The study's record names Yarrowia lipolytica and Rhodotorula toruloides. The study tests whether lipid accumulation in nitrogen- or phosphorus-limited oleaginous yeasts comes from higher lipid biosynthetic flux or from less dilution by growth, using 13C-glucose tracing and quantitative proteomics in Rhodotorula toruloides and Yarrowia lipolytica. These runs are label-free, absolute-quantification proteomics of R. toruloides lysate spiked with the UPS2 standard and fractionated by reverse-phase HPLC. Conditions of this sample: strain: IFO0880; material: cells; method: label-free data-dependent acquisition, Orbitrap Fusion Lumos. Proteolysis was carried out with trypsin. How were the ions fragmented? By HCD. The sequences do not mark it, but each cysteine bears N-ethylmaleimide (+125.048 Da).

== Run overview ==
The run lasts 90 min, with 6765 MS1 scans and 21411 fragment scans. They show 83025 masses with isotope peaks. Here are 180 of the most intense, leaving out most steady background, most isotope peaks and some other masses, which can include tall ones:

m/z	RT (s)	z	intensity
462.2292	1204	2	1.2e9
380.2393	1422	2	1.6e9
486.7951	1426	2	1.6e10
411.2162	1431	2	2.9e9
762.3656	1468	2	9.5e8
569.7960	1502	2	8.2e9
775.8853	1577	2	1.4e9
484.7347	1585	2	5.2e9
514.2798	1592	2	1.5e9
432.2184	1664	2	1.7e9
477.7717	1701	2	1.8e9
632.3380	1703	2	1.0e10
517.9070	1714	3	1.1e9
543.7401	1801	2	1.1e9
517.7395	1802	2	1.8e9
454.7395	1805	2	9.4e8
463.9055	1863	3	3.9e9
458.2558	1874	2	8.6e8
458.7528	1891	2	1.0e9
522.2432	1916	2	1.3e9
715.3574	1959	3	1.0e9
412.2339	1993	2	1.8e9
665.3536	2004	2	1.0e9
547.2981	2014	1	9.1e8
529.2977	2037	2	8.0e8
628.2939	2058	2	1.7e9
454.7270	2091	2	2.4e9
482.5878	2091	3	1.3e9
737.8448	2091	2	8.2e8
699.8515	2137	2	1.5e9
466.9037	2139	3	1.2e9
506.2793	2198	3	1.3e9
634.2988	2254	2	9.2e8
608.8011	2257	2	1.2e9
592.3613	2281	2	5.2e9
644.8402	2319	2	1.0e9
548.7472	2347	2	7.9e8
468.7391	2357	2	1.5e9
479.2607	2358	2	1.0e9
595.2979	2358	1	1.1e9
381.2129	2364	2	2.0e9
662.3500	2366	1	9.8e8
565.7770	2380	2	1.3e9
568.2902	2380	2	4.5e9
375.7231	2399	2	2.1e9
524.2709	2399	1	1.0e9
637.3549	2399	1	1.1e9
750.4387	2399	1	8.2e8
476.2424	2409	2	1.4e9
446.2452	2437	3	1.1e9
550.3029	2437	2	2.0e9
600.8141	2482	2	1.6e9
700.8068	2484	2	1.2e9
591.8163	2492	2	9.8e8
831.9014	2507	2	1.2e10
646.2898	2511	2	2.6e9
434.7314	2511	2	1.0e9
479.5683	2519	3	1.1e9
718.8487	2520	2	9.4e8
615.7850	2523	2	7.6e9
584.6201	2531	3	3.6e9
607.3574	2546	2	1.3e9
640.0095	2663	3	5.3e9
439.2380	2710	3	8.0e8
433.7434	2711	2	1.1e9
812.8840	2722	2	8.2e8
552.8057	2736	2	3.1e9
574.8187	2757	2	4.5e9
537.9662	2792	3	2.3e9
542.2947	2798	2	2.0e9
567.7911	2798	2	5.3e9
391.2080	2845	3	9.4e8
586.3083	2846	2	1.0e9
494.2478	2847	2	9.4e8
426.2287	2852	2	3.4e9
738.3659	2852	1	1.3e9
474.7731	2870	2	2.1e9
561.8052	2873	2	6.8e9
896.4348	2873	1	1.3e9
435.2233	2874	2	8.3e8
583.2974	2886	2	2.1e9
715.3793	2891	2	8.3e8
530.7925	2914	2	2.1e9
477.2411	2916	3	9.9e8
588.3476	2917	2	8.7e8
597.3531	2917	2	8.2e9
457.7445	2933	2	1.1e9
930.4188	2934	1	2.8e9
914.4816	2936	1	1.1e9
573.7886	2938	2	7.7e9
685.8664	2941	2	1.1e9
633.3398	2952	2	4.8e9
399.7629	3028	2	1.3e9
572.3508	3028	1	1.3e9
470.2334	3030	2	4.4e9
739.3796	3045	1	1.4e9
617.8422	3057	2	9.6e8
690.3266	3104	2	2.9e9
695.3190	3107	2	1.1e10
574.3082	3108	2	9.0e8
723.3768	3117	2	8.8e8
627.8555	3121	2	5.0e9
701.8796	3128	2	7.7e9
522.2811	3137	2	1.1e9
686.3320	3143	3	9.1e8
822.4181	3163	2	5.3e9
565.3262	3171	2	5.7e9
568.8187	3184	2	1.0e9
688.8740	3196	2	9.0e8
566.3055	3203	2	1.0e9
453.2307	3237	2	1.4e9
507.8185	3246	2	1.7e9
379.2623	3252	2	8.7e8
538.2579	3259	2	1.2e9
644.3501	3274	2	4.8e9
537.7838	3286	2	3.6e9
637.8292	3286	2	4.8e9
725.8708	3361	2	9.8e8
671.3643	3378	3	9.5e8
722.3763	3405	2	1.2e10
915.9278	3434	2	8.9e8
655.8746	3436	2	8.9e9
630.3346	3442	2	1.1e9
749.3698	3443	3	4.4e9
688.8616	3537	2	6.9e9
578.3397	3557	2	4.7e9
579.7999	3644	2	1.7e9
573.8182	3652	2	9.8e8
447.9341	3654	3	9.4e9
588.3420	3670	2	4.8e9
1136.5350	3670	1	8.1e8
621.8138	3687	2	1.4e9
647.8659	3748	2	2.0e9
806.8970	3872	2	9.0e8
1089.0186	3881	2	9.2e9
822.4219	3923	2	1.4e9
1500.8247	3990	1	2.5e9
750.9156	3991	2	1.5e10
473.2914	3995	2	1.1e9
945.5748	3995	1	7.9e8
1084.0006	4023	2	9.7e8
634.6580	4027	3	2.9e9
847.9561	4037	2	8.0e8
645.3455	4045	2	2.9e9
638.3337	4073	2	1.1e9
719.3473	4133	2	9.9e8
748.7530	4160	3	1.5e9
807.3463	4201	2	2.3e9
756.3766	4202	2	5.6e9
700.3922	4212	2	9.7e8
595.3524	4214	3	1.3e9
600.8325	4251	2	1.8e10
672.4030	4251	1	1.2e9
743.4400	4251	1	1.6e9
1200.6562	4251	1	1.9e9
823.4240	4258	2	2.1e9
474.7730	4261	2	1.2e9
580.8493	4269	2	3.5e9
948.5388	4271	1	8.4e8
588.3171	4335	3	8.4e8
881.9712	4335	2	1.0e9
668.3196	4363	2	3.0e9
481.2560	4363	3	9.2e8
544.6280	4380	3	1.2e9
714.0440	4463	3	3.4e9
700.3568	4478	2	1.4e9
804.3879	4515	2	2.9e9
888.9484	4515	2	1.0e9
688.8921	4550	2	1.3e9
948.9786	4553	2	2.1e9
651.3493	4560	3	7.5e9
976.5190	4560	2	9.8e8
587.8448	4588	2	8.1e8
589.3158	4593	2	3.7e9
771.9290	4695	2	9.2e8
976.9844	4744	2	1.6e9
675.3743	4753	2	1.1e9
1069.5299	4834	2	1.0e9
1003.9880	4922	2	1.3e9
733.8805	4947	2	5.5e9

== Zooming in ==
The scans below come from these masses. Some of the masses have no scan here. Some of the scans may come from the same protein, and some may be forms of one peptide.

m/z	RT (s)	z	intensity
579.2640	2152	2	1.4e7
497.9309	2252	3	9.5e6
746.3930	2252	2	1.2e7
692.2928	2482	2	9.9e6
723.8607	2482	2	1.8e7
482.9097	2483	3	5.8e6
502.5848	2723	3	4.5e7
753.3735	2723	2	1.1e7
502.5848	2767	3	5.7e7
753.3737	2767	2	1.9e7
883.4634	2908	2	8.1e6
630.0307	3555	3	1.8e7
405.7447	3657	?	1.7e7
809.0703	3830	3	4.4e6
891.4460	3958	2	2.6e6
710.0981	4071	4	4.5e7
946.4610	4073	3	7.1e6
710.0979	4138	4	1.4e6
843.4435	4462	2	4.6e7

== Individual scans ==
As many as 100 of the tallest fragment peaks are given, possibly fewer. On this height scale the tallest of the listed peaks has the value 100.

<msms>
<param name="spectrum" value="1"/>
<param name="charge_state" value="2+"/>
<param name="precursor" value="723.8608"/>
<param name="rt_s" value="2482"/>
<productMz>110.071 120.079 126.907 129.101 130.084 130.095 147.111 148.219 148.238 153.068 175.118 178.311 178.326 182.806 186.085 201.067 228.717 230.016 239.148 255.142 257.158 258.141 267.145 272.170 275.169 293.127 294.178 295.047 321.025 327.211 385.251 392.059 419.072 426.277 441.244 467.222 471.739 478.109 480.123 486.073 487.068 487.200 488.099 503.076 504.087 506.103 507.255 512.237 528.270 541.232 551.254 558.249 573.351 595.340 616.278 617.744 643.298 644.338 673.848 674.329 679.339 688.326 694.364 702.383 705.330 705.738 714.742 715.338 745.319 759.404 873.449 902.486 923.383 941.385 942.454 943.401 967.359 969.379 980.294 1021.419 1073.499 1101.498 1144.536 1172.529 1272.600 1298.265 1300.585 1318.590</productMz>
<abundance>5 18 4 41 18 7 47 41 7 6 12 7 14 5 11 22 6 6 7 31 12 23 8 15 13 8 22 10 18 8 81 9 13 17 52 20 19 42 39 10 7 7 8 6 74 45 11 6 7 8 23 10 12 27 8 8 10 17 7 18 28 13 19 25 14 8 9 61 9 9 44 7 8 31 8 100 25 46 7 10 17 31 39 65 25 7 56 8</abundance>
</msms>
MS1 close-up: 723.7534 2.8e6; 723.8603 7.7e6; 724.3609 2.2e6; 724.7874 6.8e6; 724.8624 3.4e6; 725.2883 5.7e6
Peak annotations: {"120.08": "immonium F", "129.10": "y1-H2O", "130.08": "y1-NH3", "147.11": "y1", "257.16": "y2-H2O", "258.14": "y2-NH3", "275.17": "y2", "327.21": "b3", "426.28": "b4", "551.25": "b9^2", "702.38": "b6", "715.34": "precursor-NH3^2", "745.32": "y6", "759.40": "b7", "873.45": "b8", "1021.42": "y8", "1073.50": "a9", "1101.50": "b9", "1144.54": "a10", "1172.53": "b10", "1272.60": "y11-H2O", "1300.59": "b11"}
Putative peptide: RGIVFEGNCAQK (confidence 99%)
Protein: BY PROTMAP: gi|647401991|emb|CDR48298.1| RHTO0S17e00672g1_1 [Rhodosporidium toruloides] (FGENESH: predicted gene_13.122, A0A0K3CT76)

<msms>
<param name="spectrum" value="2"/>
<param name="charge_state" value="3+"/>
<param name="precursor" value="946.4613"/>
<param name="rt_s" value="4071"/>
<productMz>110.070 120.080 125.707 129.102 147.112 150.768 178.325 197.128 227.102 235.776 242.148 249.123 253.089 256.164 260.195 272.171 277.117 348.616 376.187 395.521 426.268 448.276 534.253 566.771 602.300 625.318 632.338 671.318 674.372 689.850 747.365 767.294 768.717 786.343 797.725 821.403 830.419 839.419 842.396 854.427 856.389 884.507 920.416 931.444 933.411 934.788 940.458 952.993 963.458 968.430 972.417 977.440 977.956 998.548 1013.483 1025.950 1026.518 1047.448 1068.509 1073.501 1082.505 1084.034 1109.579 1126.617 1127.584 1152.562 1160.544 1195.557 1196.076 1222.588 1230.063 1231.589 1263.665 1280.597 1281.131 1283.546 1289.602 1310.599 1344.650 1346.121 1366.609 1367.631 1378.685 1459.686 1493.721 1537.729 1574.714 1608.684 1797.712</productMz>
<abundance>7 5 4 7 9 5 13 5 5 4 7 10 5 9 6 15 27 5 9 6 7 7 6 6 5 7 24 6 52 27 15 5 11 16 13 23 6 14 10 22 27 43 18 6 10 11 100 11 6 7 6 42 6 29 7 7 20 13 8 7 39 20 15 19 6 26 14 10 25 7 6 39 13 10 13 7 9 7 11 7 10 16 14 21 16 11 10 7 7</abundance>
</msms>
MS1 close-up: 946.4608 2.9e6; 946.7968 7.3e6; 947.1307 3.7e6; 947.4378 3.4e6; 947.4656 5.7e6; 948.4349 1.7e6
Peak annotations: {"110.07": "immonium H", "120.08": "immonium F", "129.10": "y1-H2O", "147.11": "y1", "227.10": "int(PE)", "242.15": "int(GIA)", "249.12": "a2", "260.20": "y2", "277.12": "b2", "376.19": "b3", "448.28": "y4", "534.25": "b5", "625.32": "int(PLPEST)", "632.34": "y11^2", "671.32": "b6", "674.37": "y6", "689.85": "y12^2", "747.37": "y13^2", "786.34": "b7", "821.40": "y23^3", "830.42": "y15-H2O^2", "839.42": "y15^2", "854.43": "y24^3", "856.39": "b16^2", "884.51": "y8", "920.42": "b17^2", "933.41": "b8", "940.46": "precursor-H2O^3", "952.99": "y18^2", "968.43": "b18-H2O^2", "972.42": "b9-H2O", "977.44": "b18^2", "998.55": "y9", "1025.95": "b19^2", "1026.52": "y19^2", "1047.45": "b10", "1073.50": "b20-H2O^2", "1082.51": "b20^2", "1084.03": "y20^2", "1109.58": "y10-NH3", "1126.62": "y10", "1152.56": "y21^2", "1160.54": "b11", "1195.56": "b22^2", "1196.08": "y22^2", "1222.59": "y23-H2O^2", "1230.06": "b23-H2O^2", "1231.59": "b12", "1263.67": "y11", "1280.60": "b24-H2O^2", "1281.13": "y24^2", "1289.60": "b24^2", "1344.65": "b13", "1346.12": "b25^2", "1378.69": "y12", "1459.69": "b14", "1493.72": "y13", "1574.71": "b15"}
Putative peptide: FEVASHDFGGIAIDN(+0.98)HQNPLPESTLK (confidence 99%)
Protein: 3-isopropylmalate dehydrogenase (FGENESH: predicted gene_5.120, A0A0K3CAD4)

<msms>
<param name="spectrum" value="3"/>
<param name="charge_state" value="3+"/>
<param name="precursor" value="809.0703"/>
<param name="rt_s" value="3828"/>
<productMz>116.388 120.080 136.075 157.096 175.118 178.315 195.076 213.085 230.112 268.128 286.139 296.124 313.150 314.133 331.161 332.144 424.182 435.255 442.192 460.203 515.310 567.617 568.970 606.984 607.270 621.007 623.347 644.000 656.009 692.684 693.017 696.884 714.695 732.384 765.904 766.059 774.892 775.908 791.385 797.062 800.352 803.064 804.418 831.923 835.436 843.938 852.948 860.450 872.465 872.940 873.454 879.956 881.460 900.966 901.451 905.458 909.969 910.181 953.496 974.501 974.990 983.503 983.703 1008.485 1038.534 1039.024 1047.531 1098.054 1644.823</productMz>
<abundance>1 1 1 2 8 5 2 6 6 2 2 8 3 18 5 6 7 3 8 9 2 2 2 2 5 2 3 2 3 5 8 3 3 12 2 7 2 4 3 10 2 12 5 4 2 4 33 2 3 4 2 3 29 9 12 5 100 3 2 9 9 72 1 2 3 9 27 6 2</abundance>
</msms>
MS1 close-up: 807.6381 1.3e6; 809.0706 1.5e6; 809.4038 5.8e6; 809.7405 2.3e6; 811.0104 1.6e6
Peak annotations: {"120.08": "immonium F", "175.12": "y1", "213.09": "b2-H2O", "230.11": "int(TQ)", "313.15": "int(PGSA)", "314.13": "b3-H2O", "331.16": "int(TTQ)", "332.14": "b3", "435.26": "y7^2", "442.19": "b4-H2O", "460.20": "b4", "607.27": "b5", "623.35": "y11^2", "696.88": "y12^2", "766.06": "y22^3", "775.91": "y14^2", "800.35": "b8-H2O", "803.06": "precursor-H2O^3", "804.42": "y15^2", "843.94": "y16-H2O^2", "852.95": "y16^2", "872.94": "y17-NH3^2", "881.46": "y17^2", "900.97": "y18-H2O^2", "901.45": "y18-NH3^2", "909.97": "y18^2", "974.50": "y19-H2O^2", "974.99": "y19-NH3^2", "983.50": "y19^2", "1038.53": "y20-H2O^2", "1039.02": "y20-NH3^2", "1047.53": "y20^2", "1098.05": "y21^2"}
Putative peptide: (+42.01)-STTQFGGPGSAFSFAAPTRPSRR (confidence 99%)
Protein: BY PROTMAP: gi|472585966|gb|EMS23508.1| GYF domain containing protein [Rhodosporidium toruloides NP11] gi|647395636|emb|CDR37217.1| RHTO0S02e12134g1_1 [Rhodosporidium toruloides] (FGENESH: predicted gene_5.163, A0A0K3CDT5)

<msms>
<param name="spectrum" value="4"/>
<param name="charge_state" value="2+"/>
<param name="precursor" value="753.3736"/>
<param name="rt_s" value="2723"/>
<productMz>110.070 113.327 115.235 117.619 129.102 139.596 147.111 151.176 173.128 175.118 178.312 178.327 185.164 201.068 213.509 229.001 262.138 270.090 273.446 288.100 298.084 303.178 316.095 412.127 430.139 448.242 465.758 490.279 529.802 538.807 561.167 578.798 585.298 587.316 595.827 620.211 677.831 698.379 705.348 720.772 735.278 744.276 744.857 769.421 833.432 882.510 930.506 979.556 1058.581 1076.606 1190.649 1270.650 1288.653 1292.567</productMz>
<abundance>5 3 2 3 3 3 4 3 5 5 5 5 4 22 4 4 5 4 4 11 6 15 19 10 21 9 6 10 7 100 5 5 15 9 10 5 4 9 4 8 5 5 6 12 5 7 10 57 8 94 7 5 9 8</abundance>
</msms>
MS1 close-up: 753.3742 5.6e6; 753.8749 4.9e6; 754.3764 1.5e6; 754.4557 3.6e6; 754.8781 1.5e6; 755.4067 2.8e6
Peak annotations: {"110.07": "immonium H", "129.10": "y1-H2O", "147.11": "y1", "201.07": "a1", "262.14": "y2", "288.10": "a2", "298.08": "b2-H2O", "316.10": "b2", "412.13": "b3-H2O", "430.14": "b3", "448.24": "y4", "490.28": "y9^2", "529.80": "y10-H2O^2", "538.81": "y10^2", "585.30": "y5", "587.32": "y11-NH3^2", "595.83": "y11^2", "698.38": "y6", "744.86": "precursor-NH3^2", "769.42": "y7", "882.51": "y8", "979.56": "y9", "1058.58": "y10-H2O", "1076.61": "y10", "1190.65": "y11"}
Putative peptide: CSNPPLAIHSVDK (confidence 99%)
Protein: 3-isopropylmalate dehydrogenase (FGENESH: predicted gene_5.120, A0A0K3CAD4)

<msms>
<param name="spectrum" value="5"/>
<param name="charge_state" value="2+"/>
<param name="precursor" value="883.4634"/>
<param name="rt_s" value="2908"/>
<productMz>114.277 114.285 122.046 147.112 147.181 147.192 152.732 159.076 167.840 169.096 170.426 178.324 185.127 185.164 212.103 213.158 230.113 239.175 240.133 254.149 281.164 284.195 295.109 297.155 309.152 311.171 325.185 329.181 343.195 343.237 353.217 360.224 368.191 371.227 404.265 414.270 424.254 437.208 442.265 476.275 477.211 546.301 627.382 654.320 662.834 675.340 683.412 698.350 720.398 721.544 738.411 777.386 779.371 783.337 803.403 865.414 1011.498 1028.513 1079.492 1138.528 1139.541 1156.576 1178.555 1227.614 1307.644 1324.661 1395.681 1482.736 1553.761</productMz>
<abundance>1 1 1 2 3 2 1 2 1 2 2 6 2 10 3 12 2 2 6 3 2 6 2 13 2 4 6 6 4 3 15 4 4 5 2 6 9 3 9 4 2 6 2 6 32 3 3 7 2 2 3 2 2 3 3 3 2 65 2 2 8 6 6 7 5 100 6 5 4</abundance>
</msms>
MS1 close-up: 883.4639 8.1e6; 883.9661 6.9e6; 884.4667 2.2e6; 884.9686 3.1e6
Peak annotations: {"147.11": "y1", "159.08": "int(AS)", "169.10": "int(AP)", "185.13": "int(LA)", "185.16": "a2", "212.10": "int(ASA-H2O)", "213.16": "b2", "230.11": "int(ASA)", "240.13": "int(APA)", "284.20": "b3", "297.16": "int(PAQ)", "343.20": "y3-NH3", "353.22": "b4-H2O", "360.22": "y3", "368.19": "int(APAQ)", "371.23": "b4", "414.27": "a5", "424.25": "b5-H2O", "442.27": "b5", "546.30": "y4", "654.32": "y11-NH3^2", "662.83": "y11^2", "675.34": "y5", "698.35": "y12^2", "720.40": "b8-H2O", "738.41": "b8", "777.39": "y14^2", "783.34": "int(PQQEWN)", "803.40": "y6", "1028.51": "y8", "1139.54": "y9-NH3", "1156.58": "y9", "1227.61": "y10", "1307.64": "y11-NH3", "1324.66": "y11", "1482.74": "y13", "1553.76": "y14"}
Putative peptide: VLASAPAQPQQEWNVK (confidence 99%)
Protein: BY PROTMAP: gi|472585966|gb|EMS23508.1| GYF domain containing protein [Rhodosporidium toruloides NP11] gi|647395636|emb|CDR37217.1| RHTO0S02e12134g1_1 [Rhodosporidium toruloides] (FGENESH: predicted gene_5.163, A0A0K3CDT5)

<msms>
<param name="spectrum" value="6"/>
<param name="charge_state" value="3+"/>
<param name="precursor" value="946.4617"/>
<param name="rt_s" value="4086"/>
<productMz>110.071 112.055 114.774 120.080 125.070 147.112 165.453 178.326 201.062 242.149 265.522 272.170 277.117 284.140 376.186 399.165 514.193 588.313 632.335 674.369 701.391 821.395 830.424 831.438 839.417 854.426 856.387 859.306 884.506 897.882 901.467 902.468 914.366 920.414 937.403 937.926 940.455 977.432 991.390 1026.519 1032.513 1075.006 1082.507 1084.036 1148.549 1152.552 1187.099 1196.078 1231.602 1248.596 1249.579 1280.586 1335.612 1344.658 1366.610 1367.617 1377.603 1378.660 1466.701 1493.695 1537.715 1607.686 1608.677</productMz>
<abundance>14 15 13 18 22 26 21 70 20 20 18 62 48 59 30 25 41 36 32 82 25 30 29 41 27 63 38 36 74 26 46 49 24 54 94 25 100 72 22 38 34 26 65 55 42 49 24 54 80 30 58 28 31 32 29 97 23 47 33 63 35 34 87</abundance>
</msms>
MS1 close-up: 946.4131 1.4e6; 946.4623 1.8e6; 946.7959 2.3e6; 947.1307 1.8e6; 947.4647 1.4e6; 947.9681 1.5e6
Same precursor as scan 2 and at about the same time. Shared peaks include that scan's y11^2, y15^2, y19^2, y20^2, y21^2, y22^2, y23^3 and y24^3.
Peak annotations: {"110.07": "immonium H", "120.08": "immonium F", "147.11": "y1", "242.15": "int(GIA)", "277.12": "b2", "376.19": "b3", "632.34": "y11^2", "674.37": "y6", "821.40": "y23^3", "830.42": "y15-H2O^2", "839.42": "y15^2", "854.43": "y24^3", "856.39": "b16^2", "884.51": "y8", "920.41": "b17^2", "940.46": "precursor-H2O^3", "977.43": "b18^2", "1026.52": "y19^2", "1082.51": "b20^2", "1084.04": "y20^2", "1152.55": "y21^2", "1196.08": "y22^2", "1231.60": "y23^2", "1280.59": "b24-H2O^2", "1344.66": "b13"}
Putative peptide: FEVASHDFGGIAIDN(+0.98)HQNPLPESTLK (confidence 95%)
Protein: 3-isopropylmalate dehydrogenase (FGENESH: predicted gene_5.120, A0A0K3CAD4)

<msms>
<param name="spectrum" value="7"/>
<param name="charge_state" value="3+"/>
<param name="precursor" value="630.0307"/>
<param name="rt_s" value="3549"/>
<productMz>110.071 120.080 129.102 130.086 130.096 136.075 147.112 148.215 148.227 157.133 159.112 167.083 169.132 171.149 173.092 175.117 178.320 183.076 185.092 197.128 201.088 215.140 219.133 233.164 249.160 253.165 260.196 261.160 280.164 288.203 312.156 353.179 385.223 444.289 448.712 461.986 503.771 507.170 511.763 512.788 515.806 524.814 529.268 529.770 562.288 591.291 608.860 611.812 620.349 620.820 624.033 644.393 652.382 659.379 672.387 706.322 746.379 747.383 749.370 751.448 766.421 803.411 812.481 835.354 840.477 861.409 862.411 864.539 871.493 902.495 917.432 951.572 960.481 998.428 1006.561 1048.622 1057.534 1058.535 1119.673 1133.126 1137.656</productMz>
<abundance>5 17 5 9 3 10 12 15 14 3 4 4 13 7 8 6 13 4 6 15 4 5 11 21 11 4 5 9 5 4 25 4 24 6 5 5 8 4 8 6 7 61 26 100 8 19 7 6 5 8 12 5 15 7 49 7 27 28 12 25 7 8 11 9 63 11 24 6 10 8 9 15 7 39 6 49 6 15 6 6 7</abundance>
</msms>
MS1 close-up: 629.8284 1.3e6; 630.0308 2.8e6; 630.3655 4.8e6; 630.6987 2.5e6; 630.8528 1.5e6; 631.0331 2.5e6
Peak annotations: {"110.07": "immonium H", "120.08": "immonium F", "129.10": "y1-H2O", "130.09": "y1-NH3", "147.11": "y1", "167.08": "int(PS-H2O)", "185.09": "int(PS)", "253.17": "b2-NH3", "260.20": "y2", "385.22": "b7^2", "444.29": "y4", "503.77": "b10-H2O^2", "512.79": "b10^2", "515.81": "y10-H2O^2", "524.81": "y10^2", "608.86": "y12^2", "624.03": "precursor-H2O^3", "644.39": "a6", "652.38": "y6", "672.39": "b6", "751.45": "y7", "766.42": "b15^2", "812.48": "a8", "840.48": "b8", "864.54": "y8", "871.49": "b17^2", "951.57": "y9", "1006.56": "b10-H2O", "1048.62": "y10", "1119.67": "y11", "1137.66": "b11"}
Putative peptide: IRPASFPAPSLVAHSPLK (confidence 99%)
Protein: 3-isopropylmalate dehydrogenase (FGENESH: predicted gene_5.120, A0A0K3CAD4)

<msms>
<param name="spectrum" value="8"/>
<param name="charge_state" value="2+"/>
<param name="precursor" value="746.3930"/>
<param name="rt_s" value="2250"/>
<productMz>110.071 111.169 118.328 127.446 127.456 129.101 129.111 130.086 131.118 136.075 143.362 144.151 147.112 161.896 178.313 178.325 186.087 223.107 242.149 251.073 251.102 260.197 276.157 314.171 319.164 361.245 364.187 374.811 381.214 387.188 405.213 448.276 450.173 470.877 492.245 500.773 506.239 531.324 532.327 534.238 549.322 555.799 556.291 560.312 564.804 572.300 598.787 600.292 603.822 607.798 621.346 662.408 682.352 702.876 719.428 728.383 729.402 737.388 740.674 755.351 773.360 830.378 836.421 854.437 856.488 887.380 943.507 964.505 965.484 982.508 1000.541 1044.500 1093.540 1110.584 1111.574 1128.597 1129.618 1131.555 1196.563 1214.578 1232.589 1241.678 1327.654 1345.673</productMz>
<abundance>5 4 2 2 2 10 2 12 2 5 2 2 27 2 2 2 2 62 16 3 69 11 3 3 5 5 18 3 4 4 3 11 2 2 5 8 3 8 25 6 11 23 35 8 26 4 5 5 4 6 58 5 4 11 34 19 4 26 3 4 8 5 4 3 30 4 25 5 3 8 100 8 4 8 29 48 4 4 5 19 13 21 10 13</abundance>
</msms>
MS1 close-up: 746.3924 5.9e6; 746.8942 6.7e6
Peak annotations: {"110.07": "immonium H", "129.10": "y1-H2O", "130.09": "y1-NH3", "136.08": "immonium Y", "147.11": "y1", "186.09": "int(QG)", "223.11": "a2", "242.15": "int(IQ)", "251.10": "b2", "260.20": "y2", "361.25": "y3", "364.19": "b3", "405.21": "int(YIQ)", "448.28": "y4", "492.25": "b4", "500.77": "y10^2", "549.32": "y5", "555.80": "y11-H2O^2", "556.29": "y11-NH3^2", "564.80": "y11^2", "607.80": "b12-H2O^2", "621.35": "y12^2", "662.41": "y6", "702.88": "y13^2", "719.43": "y7", "737.39": "precursor-H2O^2", "755.35": "b7-H2O", "773.36": "b7", "830.38": "b8", "856.49": "y8", "1000.54": "y10", "1044.50": "b10", "1110.58": "y11-H2O", "1111.57": "y11-NH3", "1128.60": "y11", "1214.58": "b12-H2O", "1232.59": "b12", "1241.68": "y12", "1327.65": "b13-H2O", "1345.67": "b13"}
Putative peptide: SYIQGSHGLTSTIK (confidence 99%)
Protein: BY PROTMAP: gi|647401991|emb|CDR48298.1| RHTO0S17e00672g1_1 [Rhodosporidium toruloides] (FGENESH: predicted gene_13.122, A0A0K3CT76)

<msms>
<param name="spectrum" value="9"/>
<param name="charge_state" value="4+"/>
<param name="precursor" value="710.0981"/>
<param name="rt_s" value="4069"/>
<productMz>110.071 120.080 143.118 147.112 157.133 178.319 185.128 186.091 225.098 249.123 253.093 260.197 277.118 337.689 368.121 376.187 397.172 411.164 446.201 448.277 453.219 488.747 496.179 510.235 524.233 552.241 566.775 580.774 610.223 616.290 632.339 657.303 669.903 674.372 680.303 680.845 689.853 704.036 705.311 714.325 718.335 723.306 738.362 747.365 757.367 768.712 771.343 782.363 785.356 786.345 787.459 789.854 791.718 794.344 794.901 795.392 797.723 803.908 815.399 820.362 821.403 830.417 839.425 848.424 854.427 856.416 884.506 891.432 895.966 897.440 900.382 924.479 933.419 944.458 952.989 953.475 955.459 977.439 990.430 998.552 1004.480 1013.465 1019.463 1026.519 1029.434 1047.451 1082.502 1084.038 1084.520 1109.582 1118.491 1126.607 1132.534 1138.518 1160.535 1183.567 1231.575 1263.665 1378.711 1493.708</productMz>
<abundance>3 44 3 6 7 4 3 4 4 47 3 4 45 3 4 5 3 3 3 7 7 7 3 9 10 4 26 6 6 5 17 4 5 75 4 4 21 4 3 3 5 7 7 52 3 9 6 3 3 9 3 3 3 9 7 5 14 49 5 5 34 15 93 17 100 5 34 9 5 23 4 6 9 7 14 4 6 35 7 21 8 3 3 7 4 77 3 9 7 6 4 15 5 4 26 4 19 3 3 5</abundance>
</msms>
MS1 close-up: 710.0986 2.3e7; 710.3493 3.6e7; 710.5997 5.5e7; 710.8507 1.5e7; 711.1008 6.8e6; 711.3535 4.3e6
Same neutral mass as scan 6, in a different charge state and at about the same time. The peaks in common include scan 6's y6, y8, y11^2, y15^2, y19^2, y20^2, y23^3 and y24^3.
Peak annotations: {"110.07": "immonium H", "120.08": "immonium F", "147.11": "y1", "157.13": "int(IA-CO)", "185.13": "int(IA)", "225.10": "int(SH)", "249.12": "a2", "253.09": "int(HD)", "260.20": "y2", "277.12": "b2", "337.69": "y6^2", "368.12": "int(DN(+0.98)H)", "376.19": "b3", "411.16": "int(ASHD)", "448.28": "y4", "496.18": "int(DN(+0.98)HQ)", "524.23": "b10^2", "580.77": "b11^2", "616.29": "b12^2", "632.34": "y11^2", "674.37": "y6", "680.85": "y12-H2O^2", "689.85": "y12^2", "738.36": "y13-H2O^2", "747.37": "y13^2", "768.71": "y21^3", "786.35": "b7", "787.46": "y7", "794.90": "y14-H2O^2", "795.39": "y14-NH3^2", "797.72": "y22^3", "803.91": "y14^2", "821.40": "y23^3", "830.42": "y15-H2O^2", "839.43": "y15^2", "854.43": "y24^3", "884.51": "y8", "895.97": "y16^2", "897.44": "y25^3", "924.48": "y17^2", "933.42": "b8", "952.99": "y18^2", "977.44": "b18^2", "990.43": "b9", "998.55": "y9", "1019.46": "a10", "1026.52": "y19^2", "1029.43": "b10-H2O", "1047.45": "b10", "1082.50": "b20^2", "1084.04": "y20^2", "1109.58": "y10-NH3", "1126.61": "y10", "1160.54": "b11", "1231.58": "b12", "1263.67": "y11"}
Putative peptide: FEVASHDFGGIAIDN(+0.98)HQNPLPESTLK (confidence 99%)
Protein: 3-isopropylmalate dehydrogenase (FGENESH: predicted gene_5.120, A0A0K3CAD4)

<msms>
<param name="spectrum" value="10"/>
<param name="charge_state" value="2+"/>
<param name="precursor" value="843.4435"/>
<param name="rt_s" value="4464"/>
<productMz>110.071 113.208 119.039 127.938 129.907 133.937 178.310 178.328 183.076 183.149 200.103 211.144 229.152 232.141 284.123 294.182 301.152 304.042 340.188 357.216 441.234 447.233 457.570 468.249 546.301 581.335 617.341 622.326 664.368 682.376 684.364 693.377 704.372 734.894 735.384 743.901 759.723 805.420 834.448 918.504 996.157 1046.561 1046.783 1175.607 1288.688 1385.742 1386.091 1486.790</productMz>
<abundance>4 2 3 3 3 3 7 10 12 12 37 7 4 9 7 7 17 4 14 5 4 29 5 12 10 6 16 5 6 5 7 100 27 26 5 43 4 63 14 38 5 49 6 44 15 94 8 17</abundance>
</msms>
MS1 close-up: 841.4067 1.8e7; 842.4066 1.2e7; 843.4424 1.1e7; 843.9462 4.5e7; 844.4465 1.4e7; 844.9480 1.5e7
Peak annotations: {"183.08": "b2-NH3", "183.15": "int(PL-CO)", "200.10": "b2", "211.14": "int(PL)", "232.14": "y2", "284.12": "b3-NH3", "301.15": "b3", "340.19": "int(PLE)", "441.23": "int(TPLE)", "447.23": "y4", "468.25": "int(PLEQ)", "546.30": "y5", "581.34": "int(PLEQL)", "617.34": "y6", "622.33": "b6-H2O", "682.38": "int(PLEQLT)", "684.36": "y13-H2O^2", "693.38": "y13^2", "704.37": "y7", "734.89": "y14-H2O^2", "735.38": "y14-NH3^2", "743.90": "y14^2", "805.42": "y8", "834.45": "precursor-H2O^2", "918.50": "y9", "1046.56": "y10", "1175.61": "y11", "1288.69": "y12", "1385.74": "y13", "1486.79": "y14"}
Putative peptide: AQTPLEQLTSAVSQGR (confidence 99%)
Protein: BY PROTMAP: gi|472585966|gb|EMS23508.1| GYF domain containing protein [Rhodosporidium toruloides NP11] gi|647395636|emb|CDR37217.1| RHTO0S02e12134g1_1 [Rhodosporidium toruloides] (FGENESH: predicted gene_5.163, A0A0K3CDT5)

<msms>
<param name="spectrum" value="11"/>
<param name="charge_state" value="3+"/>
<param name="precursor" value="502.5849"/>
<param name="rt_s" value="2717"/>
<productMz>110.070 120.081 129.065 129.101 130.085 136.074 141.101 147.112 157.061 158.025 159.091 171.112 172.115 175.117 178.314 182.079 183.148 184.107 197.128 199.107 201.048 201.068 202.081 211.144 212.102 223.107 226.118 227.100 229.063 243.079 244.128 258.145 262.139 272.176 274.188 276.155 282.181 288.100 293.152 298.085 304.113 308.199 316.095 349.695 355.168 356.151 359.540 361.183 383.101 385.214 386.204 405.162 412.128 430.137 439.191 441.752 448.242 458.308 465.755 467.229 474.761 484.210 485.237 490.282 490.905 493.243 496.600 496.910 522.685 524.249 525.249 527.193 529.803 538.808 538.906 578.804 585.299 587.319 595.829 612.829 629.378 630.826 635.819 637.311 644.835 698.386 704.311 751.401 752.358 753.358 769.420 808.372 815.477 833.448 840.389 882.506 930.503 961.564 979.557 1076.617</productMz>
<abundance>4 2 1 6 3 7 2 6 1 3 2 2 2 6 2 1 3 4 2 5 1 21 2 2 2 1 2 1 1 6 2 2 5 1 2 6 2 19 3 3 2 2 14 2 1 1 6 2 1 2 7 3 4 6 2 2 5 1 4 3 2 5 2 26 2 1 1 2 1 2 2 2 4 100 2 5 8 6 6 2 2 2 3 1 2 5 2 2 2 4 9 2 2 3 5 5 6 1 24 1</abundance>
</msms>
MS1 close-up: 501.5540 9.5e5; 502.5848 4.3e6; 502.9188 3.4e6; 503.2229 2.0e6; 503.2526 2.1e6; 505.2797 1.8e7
The same neutral mass as scan 4, in a different charge state and at about the same time. The peaks in common include scan 4's y6, y7, y8, y9, y9^2, y10, y10^2 and y11^2.
Peak annotations: {"110.07": "immonium H", "129.10": "y1-H2O", "130.09": "y1-NH3", "147.11": "y1", "183.15": "int(PL-CO)", "184.11": "int(NP-CO)", "201.07": "a1", "202.08": "int(SN)", "211.14": "int(PL)", "212.10": "int(NP)", "244.13": "y2-H2O", "262.14": "y2", "282.18": "int(PLA)", "288.10": "a2", "293.15": "y5^2", "298.09": "b2-H2O", "308.20": "int(PPL)", "316.10": "b2", "349.70": "y6^2", "359.54": "y10^3", "385.21": "y7^2", "412.13": "b3-H2O", "430.14": "b3", "439.19": "int(HSVD)", "441.75": "y8^2", "448.24": "y4", "490.28": "y9^2", "496.91": "precursor-NH3^3", "527.19": "b4", "529.80": "y10-H2O^2", "538.81": "y10^2", "585.30": "y5", "587.32": "y11-NH3^2", "595.83": "y11^2", "629.38": "int(PPLAIH)", "630.83": "y12-NH3^2", "698.39": "y6", "751.40": "y7-H2O", "769.42": "y7", "808.37": "b7", "882.51": "y8", "979.56": "y9", "1076.62": "y10"}
Putative peptide: CSNPPLAIHSVDK (confidence 99%)
Protein: 3-isopropylmalate dehydrogenase (FGENESH: predicted gene_5.120, A0A0K3CAD4)

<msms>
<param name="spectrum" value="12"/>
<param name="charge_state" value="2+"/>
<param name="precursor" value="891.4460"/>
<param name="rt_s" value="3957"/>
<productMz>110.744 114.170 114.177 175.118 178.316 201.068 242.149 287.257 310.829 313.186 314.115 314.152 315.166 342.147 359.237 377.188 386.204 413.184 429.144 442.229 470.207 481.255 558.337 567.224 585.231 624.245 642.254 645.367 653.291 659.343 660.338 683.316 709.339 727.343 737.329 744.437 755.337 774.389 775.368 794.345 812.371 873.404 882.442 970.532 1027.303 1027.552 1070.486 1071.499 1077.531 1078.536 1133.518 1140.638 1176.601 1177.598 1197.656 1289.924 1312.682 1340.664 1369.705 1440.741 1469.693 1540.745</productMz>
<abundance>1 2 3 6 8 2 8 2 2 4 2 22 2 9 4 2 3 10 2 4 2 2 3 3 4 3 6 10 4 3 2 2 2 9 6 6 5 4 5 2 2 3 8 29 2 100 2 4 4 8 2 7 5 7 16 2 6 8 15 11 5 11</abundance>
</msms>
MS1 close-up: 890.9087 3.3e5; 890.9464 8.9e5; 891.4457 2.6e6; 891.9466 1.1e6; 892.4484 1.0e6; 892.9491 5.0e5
Peak annotations: {"175.12": "y1", "201.07": "a1", "242.15": "int(LAG)", "313.19": "int(QAI)", "314.15": "a2", "342.15": "b2", "359.24": "y3", "386.20": "int(VSAQ)", "413.18": "b3", "470.21": "b4", "558.34": "y5", "567.22": "b5-H2O", "585.23": "b5", "624.25": "b6-H2O", "642.25": "b6", "645.37": "y6", "727.34": "a7", "737.33": "b7-H2O", "744.44": "y7", "755.34": "b7", "794.35": "b8-H2O", "812.37": "b8", "882.44": "precursor-H2O^2", "970.53": "y9", "1027.55": "y10", "1140.64": "y11", "1197.66": "y12", "1312.68": "y13", "1369.71": "y14", "1440.74": "y15"}
Putative peptide: CLAGDGIGPEVSAQAIR (confidence 99%)
Protein: 3-isopropylmalate dehydrogenase (FGENESH: predicted gene_5.120, A0A0K3CAD4)

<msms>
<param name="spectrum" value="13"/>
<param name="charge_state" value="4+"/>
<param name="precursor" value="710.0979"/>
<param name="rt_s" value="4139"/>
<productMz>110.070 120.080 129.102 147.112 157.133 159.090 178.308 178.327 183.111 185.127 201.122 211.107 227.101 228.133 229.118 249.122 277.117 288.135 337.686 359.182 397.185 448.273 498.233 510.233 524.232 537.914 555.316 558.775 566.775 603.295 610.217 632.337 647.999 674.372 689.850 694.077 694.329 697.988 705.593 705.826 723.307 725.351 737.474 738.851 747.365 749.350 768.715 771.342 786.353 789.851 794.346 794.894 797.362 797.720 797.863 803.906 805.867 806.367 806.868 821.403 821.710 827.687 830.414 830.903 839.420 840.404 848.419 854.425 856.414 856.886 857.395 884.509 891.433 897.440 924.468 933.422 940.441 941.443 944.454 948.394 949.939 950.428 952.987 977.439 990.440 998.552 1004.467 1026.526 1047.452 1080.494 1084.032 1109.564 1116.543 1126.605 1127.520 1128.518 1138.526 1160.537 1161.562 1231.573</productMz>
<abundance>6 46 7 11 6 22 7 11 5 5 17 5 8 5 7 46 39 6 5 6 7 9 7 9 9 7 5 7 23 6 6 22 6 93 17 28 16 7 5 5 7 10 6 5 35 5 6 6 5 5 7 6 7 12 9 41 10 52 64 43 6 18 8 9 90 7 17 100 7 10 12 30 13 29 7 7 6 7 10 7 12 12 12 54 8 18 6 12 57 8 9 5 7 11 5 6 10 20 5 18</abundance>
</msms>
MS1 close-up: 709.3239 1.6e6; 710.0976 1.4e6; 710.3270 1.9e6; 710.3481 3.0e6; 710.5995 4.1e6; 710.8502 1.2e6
The same neutral mass as scan 2, at another charge. Recurring here: scan 2's y12^2, y13^2, y15^2, y18^2, y19^2, y20^2, y23^3 and y24^3.
Peak annotations: {"110.07": "immonium H", "120.08": "immonium F", "129.10": "y1-H2O", "147.11": "y1", "157.13": "int(IA-CO)", "185.13": "int(IA)", "201.12": "int(EV-CO)", "211.11": "int(EV-H2O)", "227.10": "int(PE)", "228.13": "int(GGI)", "229.12": "int(EV)", "249.12": "a2", "277.12": "b2", "337.69": "y6^2", "448.27": "y4", "524.23": "b10^2", "632.34": "y11^2", "674.37": "y6", "689.85": "y12^2", "705.59": "precursor-H2O^4", "738.85": "y13-NH3^2", "747.37": "y13^2", "768.72": "y21^3", "786.35": "b7", "794.89": "y14-H2O^2", "797.36": "b22^3", "797.72": "y22^3", "803.91": "y14^2", "821.40": "y23^3", "830.41": "y15-H2O^2", "830.90": "y15-NH3^2", "839.42": "y15^2", "854.43": "y24^3", "884.51": "y8", "897.44": "y25^3", "924.47": "y17^2", "933.42": "b8", "952.99": "y18^2", "977.44": "b18^2", "990.44": "b9", "998.55": "y9", "1026.53": "y19^2", "1047.45": "b10", "1084.03": "y20^2", "1109.56": "y10-NH3", "1126.61": "y10", "1160.54": "b11", "1231.57": "b12"}
Putative peptide: FEVASHDFGGIAIDN(+0.98)HQNPLPESTLK (confidence 99%)
Protein: 3-isopropylmalate dehydrogenase (FGENESH: predicted gene_5.120, A0A0K3CAD4)

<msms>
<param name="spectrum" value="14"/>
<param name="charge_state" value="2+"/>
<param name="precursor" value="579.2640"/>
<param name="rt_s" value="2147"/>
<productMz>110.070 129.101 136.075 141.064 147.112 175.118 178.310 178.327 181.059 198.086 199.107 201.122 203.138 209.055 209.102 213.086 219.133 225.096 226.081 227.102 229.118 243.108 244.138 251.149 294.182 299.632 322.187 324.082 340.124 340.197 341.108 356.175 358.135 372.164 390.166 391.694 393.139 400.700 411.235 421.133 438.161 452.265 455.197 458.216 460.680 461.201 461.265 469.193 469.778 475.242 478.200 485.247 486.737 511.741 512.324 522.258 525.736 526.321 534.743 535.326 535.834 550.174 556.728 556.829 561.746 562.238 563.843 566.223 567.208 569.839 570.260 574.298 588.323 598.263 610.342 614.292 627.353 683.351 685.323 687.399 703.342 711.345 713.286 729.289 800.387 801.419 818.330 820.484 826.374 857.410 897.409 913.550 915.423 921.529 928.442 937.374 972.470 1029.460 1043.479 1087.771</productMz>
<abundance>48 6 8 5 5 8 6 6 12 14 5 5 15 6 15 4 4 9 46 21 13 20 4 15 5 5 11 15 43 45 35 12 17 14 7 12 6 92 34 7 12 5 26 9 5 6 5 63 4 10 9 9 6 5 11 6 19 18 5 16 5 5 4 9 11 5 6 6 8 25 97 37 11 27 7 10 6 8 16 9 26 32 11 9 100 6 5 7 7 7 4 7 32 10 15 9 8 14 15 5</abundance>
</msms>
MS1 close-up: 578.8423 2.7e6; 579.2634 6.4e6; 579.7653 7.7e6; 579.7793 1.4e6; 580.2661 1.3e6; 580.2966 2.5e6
Peak annotations: {"110.07": "immonium H", "136.08": "immonium Y", "199.11": "int(PE-CO)", "203.14": "y2", "209.10": "int(AH)", "213.09": "int(DP)", "225.10": "b2-H2O", "226.08": "b2-NH3", "227.10": "int(PE)", "243.11": "b2", "251.15": "int(HL)", "322.19": "y3-H2O", "340.12": "b3-H2O", "340.20": "y3", "341.11": "b3-NH3", "358.14": "b3", "372.16": "int(YAH)", "390.17": "int(PEY)", "391.69": "y7-H2O^2", "400.70": "y7^2", "411.24": "y4", "438.16": "b4-NH3", "455.20": "b4", "458.22": "y8^2", "461.20": "int(PEYA)", "469.19": "b8-H2O^2", "478.20": "b8^2", "485.25": "int(YAHL)", "525.74": "b9-H2O^2", "534.74": "b9^2", "566.22": "b5-H2O", "567.21": "b5-NH3", "570.26": "precursor-H2O^2", "574.30": "y5", "598.26": "int(PEYAH)", "685.32": "y6-H2O", "703.34": "y6", "711.35": "int(PEYAHL)", "729.29": "b6-H2O", "800.39": "y7", "818.33": "b7", "897.41": "y8-H2O", "915.42": "y8", "937.37": "b8-H2O", "1029.46": "y9"}
Putative peptide: QNDPEYAHLA (confidence 99%)
Protein: BY PROTMAP: gi|647401991|emb|CDR48298.1| RHTO0S17e00672g1_1 [Rhodosporidium toruloides] (FGENESH: predicted gene_13.122, A0A0K3CT76)

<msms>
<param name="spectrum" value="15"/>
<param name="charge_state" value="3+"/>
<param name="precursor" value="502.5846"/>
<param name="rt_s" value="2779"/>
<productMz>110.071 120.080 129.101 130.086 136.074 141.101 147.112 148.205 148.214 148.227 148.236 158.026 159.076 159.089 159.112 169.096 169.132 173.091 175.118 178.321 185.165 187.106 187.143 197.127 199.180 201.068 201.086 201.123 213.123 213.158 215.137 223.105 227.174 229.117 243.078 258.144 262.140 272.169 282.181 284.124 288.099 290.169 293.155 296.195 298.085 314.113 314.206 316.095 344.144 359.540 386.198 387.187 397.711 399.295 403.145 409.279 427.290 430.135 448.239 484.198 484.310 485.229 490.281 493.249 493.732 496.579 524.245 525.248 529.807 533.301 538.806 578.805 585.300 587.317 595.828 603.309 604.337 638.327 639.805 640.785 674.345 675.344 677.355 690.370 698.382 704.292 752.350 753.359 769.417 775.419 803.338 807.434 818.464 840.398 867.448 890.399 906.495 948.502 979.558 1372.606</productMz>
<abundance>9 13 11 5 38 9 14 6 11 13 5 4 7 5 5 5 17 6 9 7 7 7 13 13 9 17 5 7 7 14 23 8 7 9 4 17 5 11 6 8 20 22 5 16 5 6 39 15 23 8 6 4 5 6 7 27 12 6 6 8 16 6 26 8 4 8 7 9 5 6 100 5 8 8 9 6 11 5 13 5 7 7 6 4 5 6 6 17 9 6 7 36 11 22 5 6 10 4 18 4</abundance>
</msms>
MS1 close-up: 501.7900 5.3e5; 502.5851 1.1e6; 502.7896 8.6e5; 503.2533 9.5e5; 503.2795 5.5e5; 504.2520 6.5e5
The same neutral mass as scan 4, in a different charge state. Recurring here: scan 4's y4, y5, y6, y7, y9, y9^2, y10^2 and y11^2.
Peak annotations: {"110.07": "immonium H", "129.10": "y1-H2O", "130.09": "y1-NH3", "147.11": "y1", "201.07": "a1", "262.14": "y2", "282.18": "int(PLA)", "288.10": "a2", "293.16": "y5^2", "298.09": "b2-H2O", "316.10": "b2", "359.54": "y10^3", "430.14": "b3", "448.24": "y4", "490.28": "y9^2", "496.58": "precursor-H2O^3", "529.81": "y10-H2O^2", "538.81": "y10^2", "585.30": "y5", "587.32": "y11-NH3^2", "595.83": "y11^2", "698.38": "y6", "769.42": "y7", "979.56": "y9"}
Putative peptide: CSNPPLAIHSVDK (confidence 99%)
Protein: 3-isopropylmalate dehydrogenase (FGENESH: predicted gene_5.120, A0A0K3CAD4)

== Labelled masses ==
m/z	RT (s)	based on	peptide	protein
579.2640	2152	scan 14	QNDPEYAHLA	BY PROTMAP: gi|647401991|emb|CDR48298.1| RHTO0S17e00672g1_1 [Rhodosporidium toruloides] (A0A0K3CT76)
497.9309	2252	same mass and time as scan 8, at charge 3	SYIQGSHGLTSTIK	BY PROTMAP: gi|647401991|emb|CDR48298.1| RHTO0S17e00672g1_1 [Rhodosporidium toruloides] (A0A0K3CT76)
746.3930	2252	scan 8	SYIQGSHGLTSTIK	BY PROTMAP: gi|647401991|emb|CDR48298.1| RHTO0S17e00672g1_1 [Rhodosporidium toruloides] (A0A0K3CT76)
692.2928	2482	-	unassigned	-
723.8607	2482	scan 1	RGIVFEGNCAQK	BY PROTMAP: gi|647401991|emb|CDR48298.1| RHTO0S17e00672g1_1 [Rhodosporidium toruloides] (A0A0K3CT76)
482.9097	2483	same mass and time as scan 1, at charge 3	RGIVFEGNCAQK	BY PROTMAP: gi|647401991|emb|CDR48298.1| RHTO0S17e00672g1_1 [Rhodosporidium toruloides] (A0A0K3CT76)
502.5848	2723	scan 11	CSNPPLAIHSVDK	3-isopropylmalate dehydrogenase (A0A0K3CAD4)
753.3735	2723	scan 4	CSNPPLAIHSVDK	3-isopropylmalate dehydrogenase (A0A0K3CAD4)
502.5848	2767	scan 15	CSNPPLAIHSVDK	3-isopropylmalate dehydrogenase (A0A0K3CAD4)
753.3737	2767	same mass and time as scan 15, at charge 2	CSNPPLAIHSVDK	3-isopropylmalate dehydrogenase (A0A0K3CAD4)
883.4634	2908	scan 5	VLASAPAQPQQEWNVK	BY PROTMAP: gi|472585966|gb|EMS23508.1| GYF domain containing protein [Rhodosporidium toruloides NP11] gi|647395636|emb|CDR37217.1| RHTO0S02e12134g1_1 [Rhodosporidium toruloides] (A0A0K3CDT5)
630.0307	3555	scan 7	IRPASFPAPSLVAHSPLK	3-isopropylmalate dehydrogenase (A0A0K3CAD4)
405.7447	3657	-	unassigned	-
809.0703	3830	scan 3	(+42.01)-STTQFGGPGSAFSFAAPTRPSRR	BY PROTMAP: gi|472585966|gb|EMS23508.1| GYF domain containing protein [Rhodosporidium toruloides NP11] gi|647395636|emb|CDR37217.1| RHTO0S02e12134g1_1 [Rhodosporidium toruloides] (A0A0K3CDT5)
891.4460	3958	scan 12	CLAGDGIGPEVSAQAIR	3-isopropylmalate dehydrogenase (A0A0K3CAD4)
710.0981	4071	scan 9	FEVASHDFGGIAIDN(+0.98)HQNPLPESTLK	3-isopropylmalate dehydrogenase (A0A0K3CAD4)
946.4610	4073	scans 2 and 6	FEVASHDFGGIAIDN(+0.98)HQNPLPESTLK	3-isopropylmalate dehydrogenase (A0A0K3CAD4)
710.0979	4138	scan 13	FEVASHDFGGIAIDN(+0.98)HQNPLPESTLK	3-isopropylmalate dehydrogenase (A0A0K3CAD4)
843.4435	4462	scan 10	AQTPLEQLTSAVSQGR	BY PROTMAP: gi|472585966|gb|EMS23508.1| GYF domain containing protein [Rhodosporidium toruloides NP11] gi|647395636|emb|CDR37217.1| RHTO0S02e12134g1_1 [Rhodosporidium toruloides] (A0A0K3CDT5)

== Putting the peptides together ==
- Scans 1, 8 and 14: 3 peptides of BY PROTMAP: gi|647401991|emb|CDR48298.1| RHTO0S17e00672g1_1 [Rhodosporidium toruloides] (FGENESH: predicted gene_13.122, A0A0K3CT76). These scans cover residues 141-152, 207-220 and 351-360 of its 378 residues.
- Scans 2, 4, 6, 7, 9, 11, 12, 13 and 15: 4 peptides of 3-isopropylmalate dehydrogenase (FGENESH: predicted gene_5.120, A0A0K3CAD4). These scans cover residues 7-23, 36-61, 104-121 and 184-196 of its 378 residues.
- Scans 3, 5 and 10: 3 peptides of BY PROTMAP: gi|472585966|gb|EMS23508.1| GYF domain containing protein [Rhodosporidium toruloides NP11] gi|647395636|emb|CDR37217.1| RHTO0S02e12134g1_1 [Rhodosporidium toruloides] (FGENESH: predicted gene_5.163, A0A0K3CDT5). These scans cover residues 2-24, 519-534 and 1192-1207 of its 1217 residues.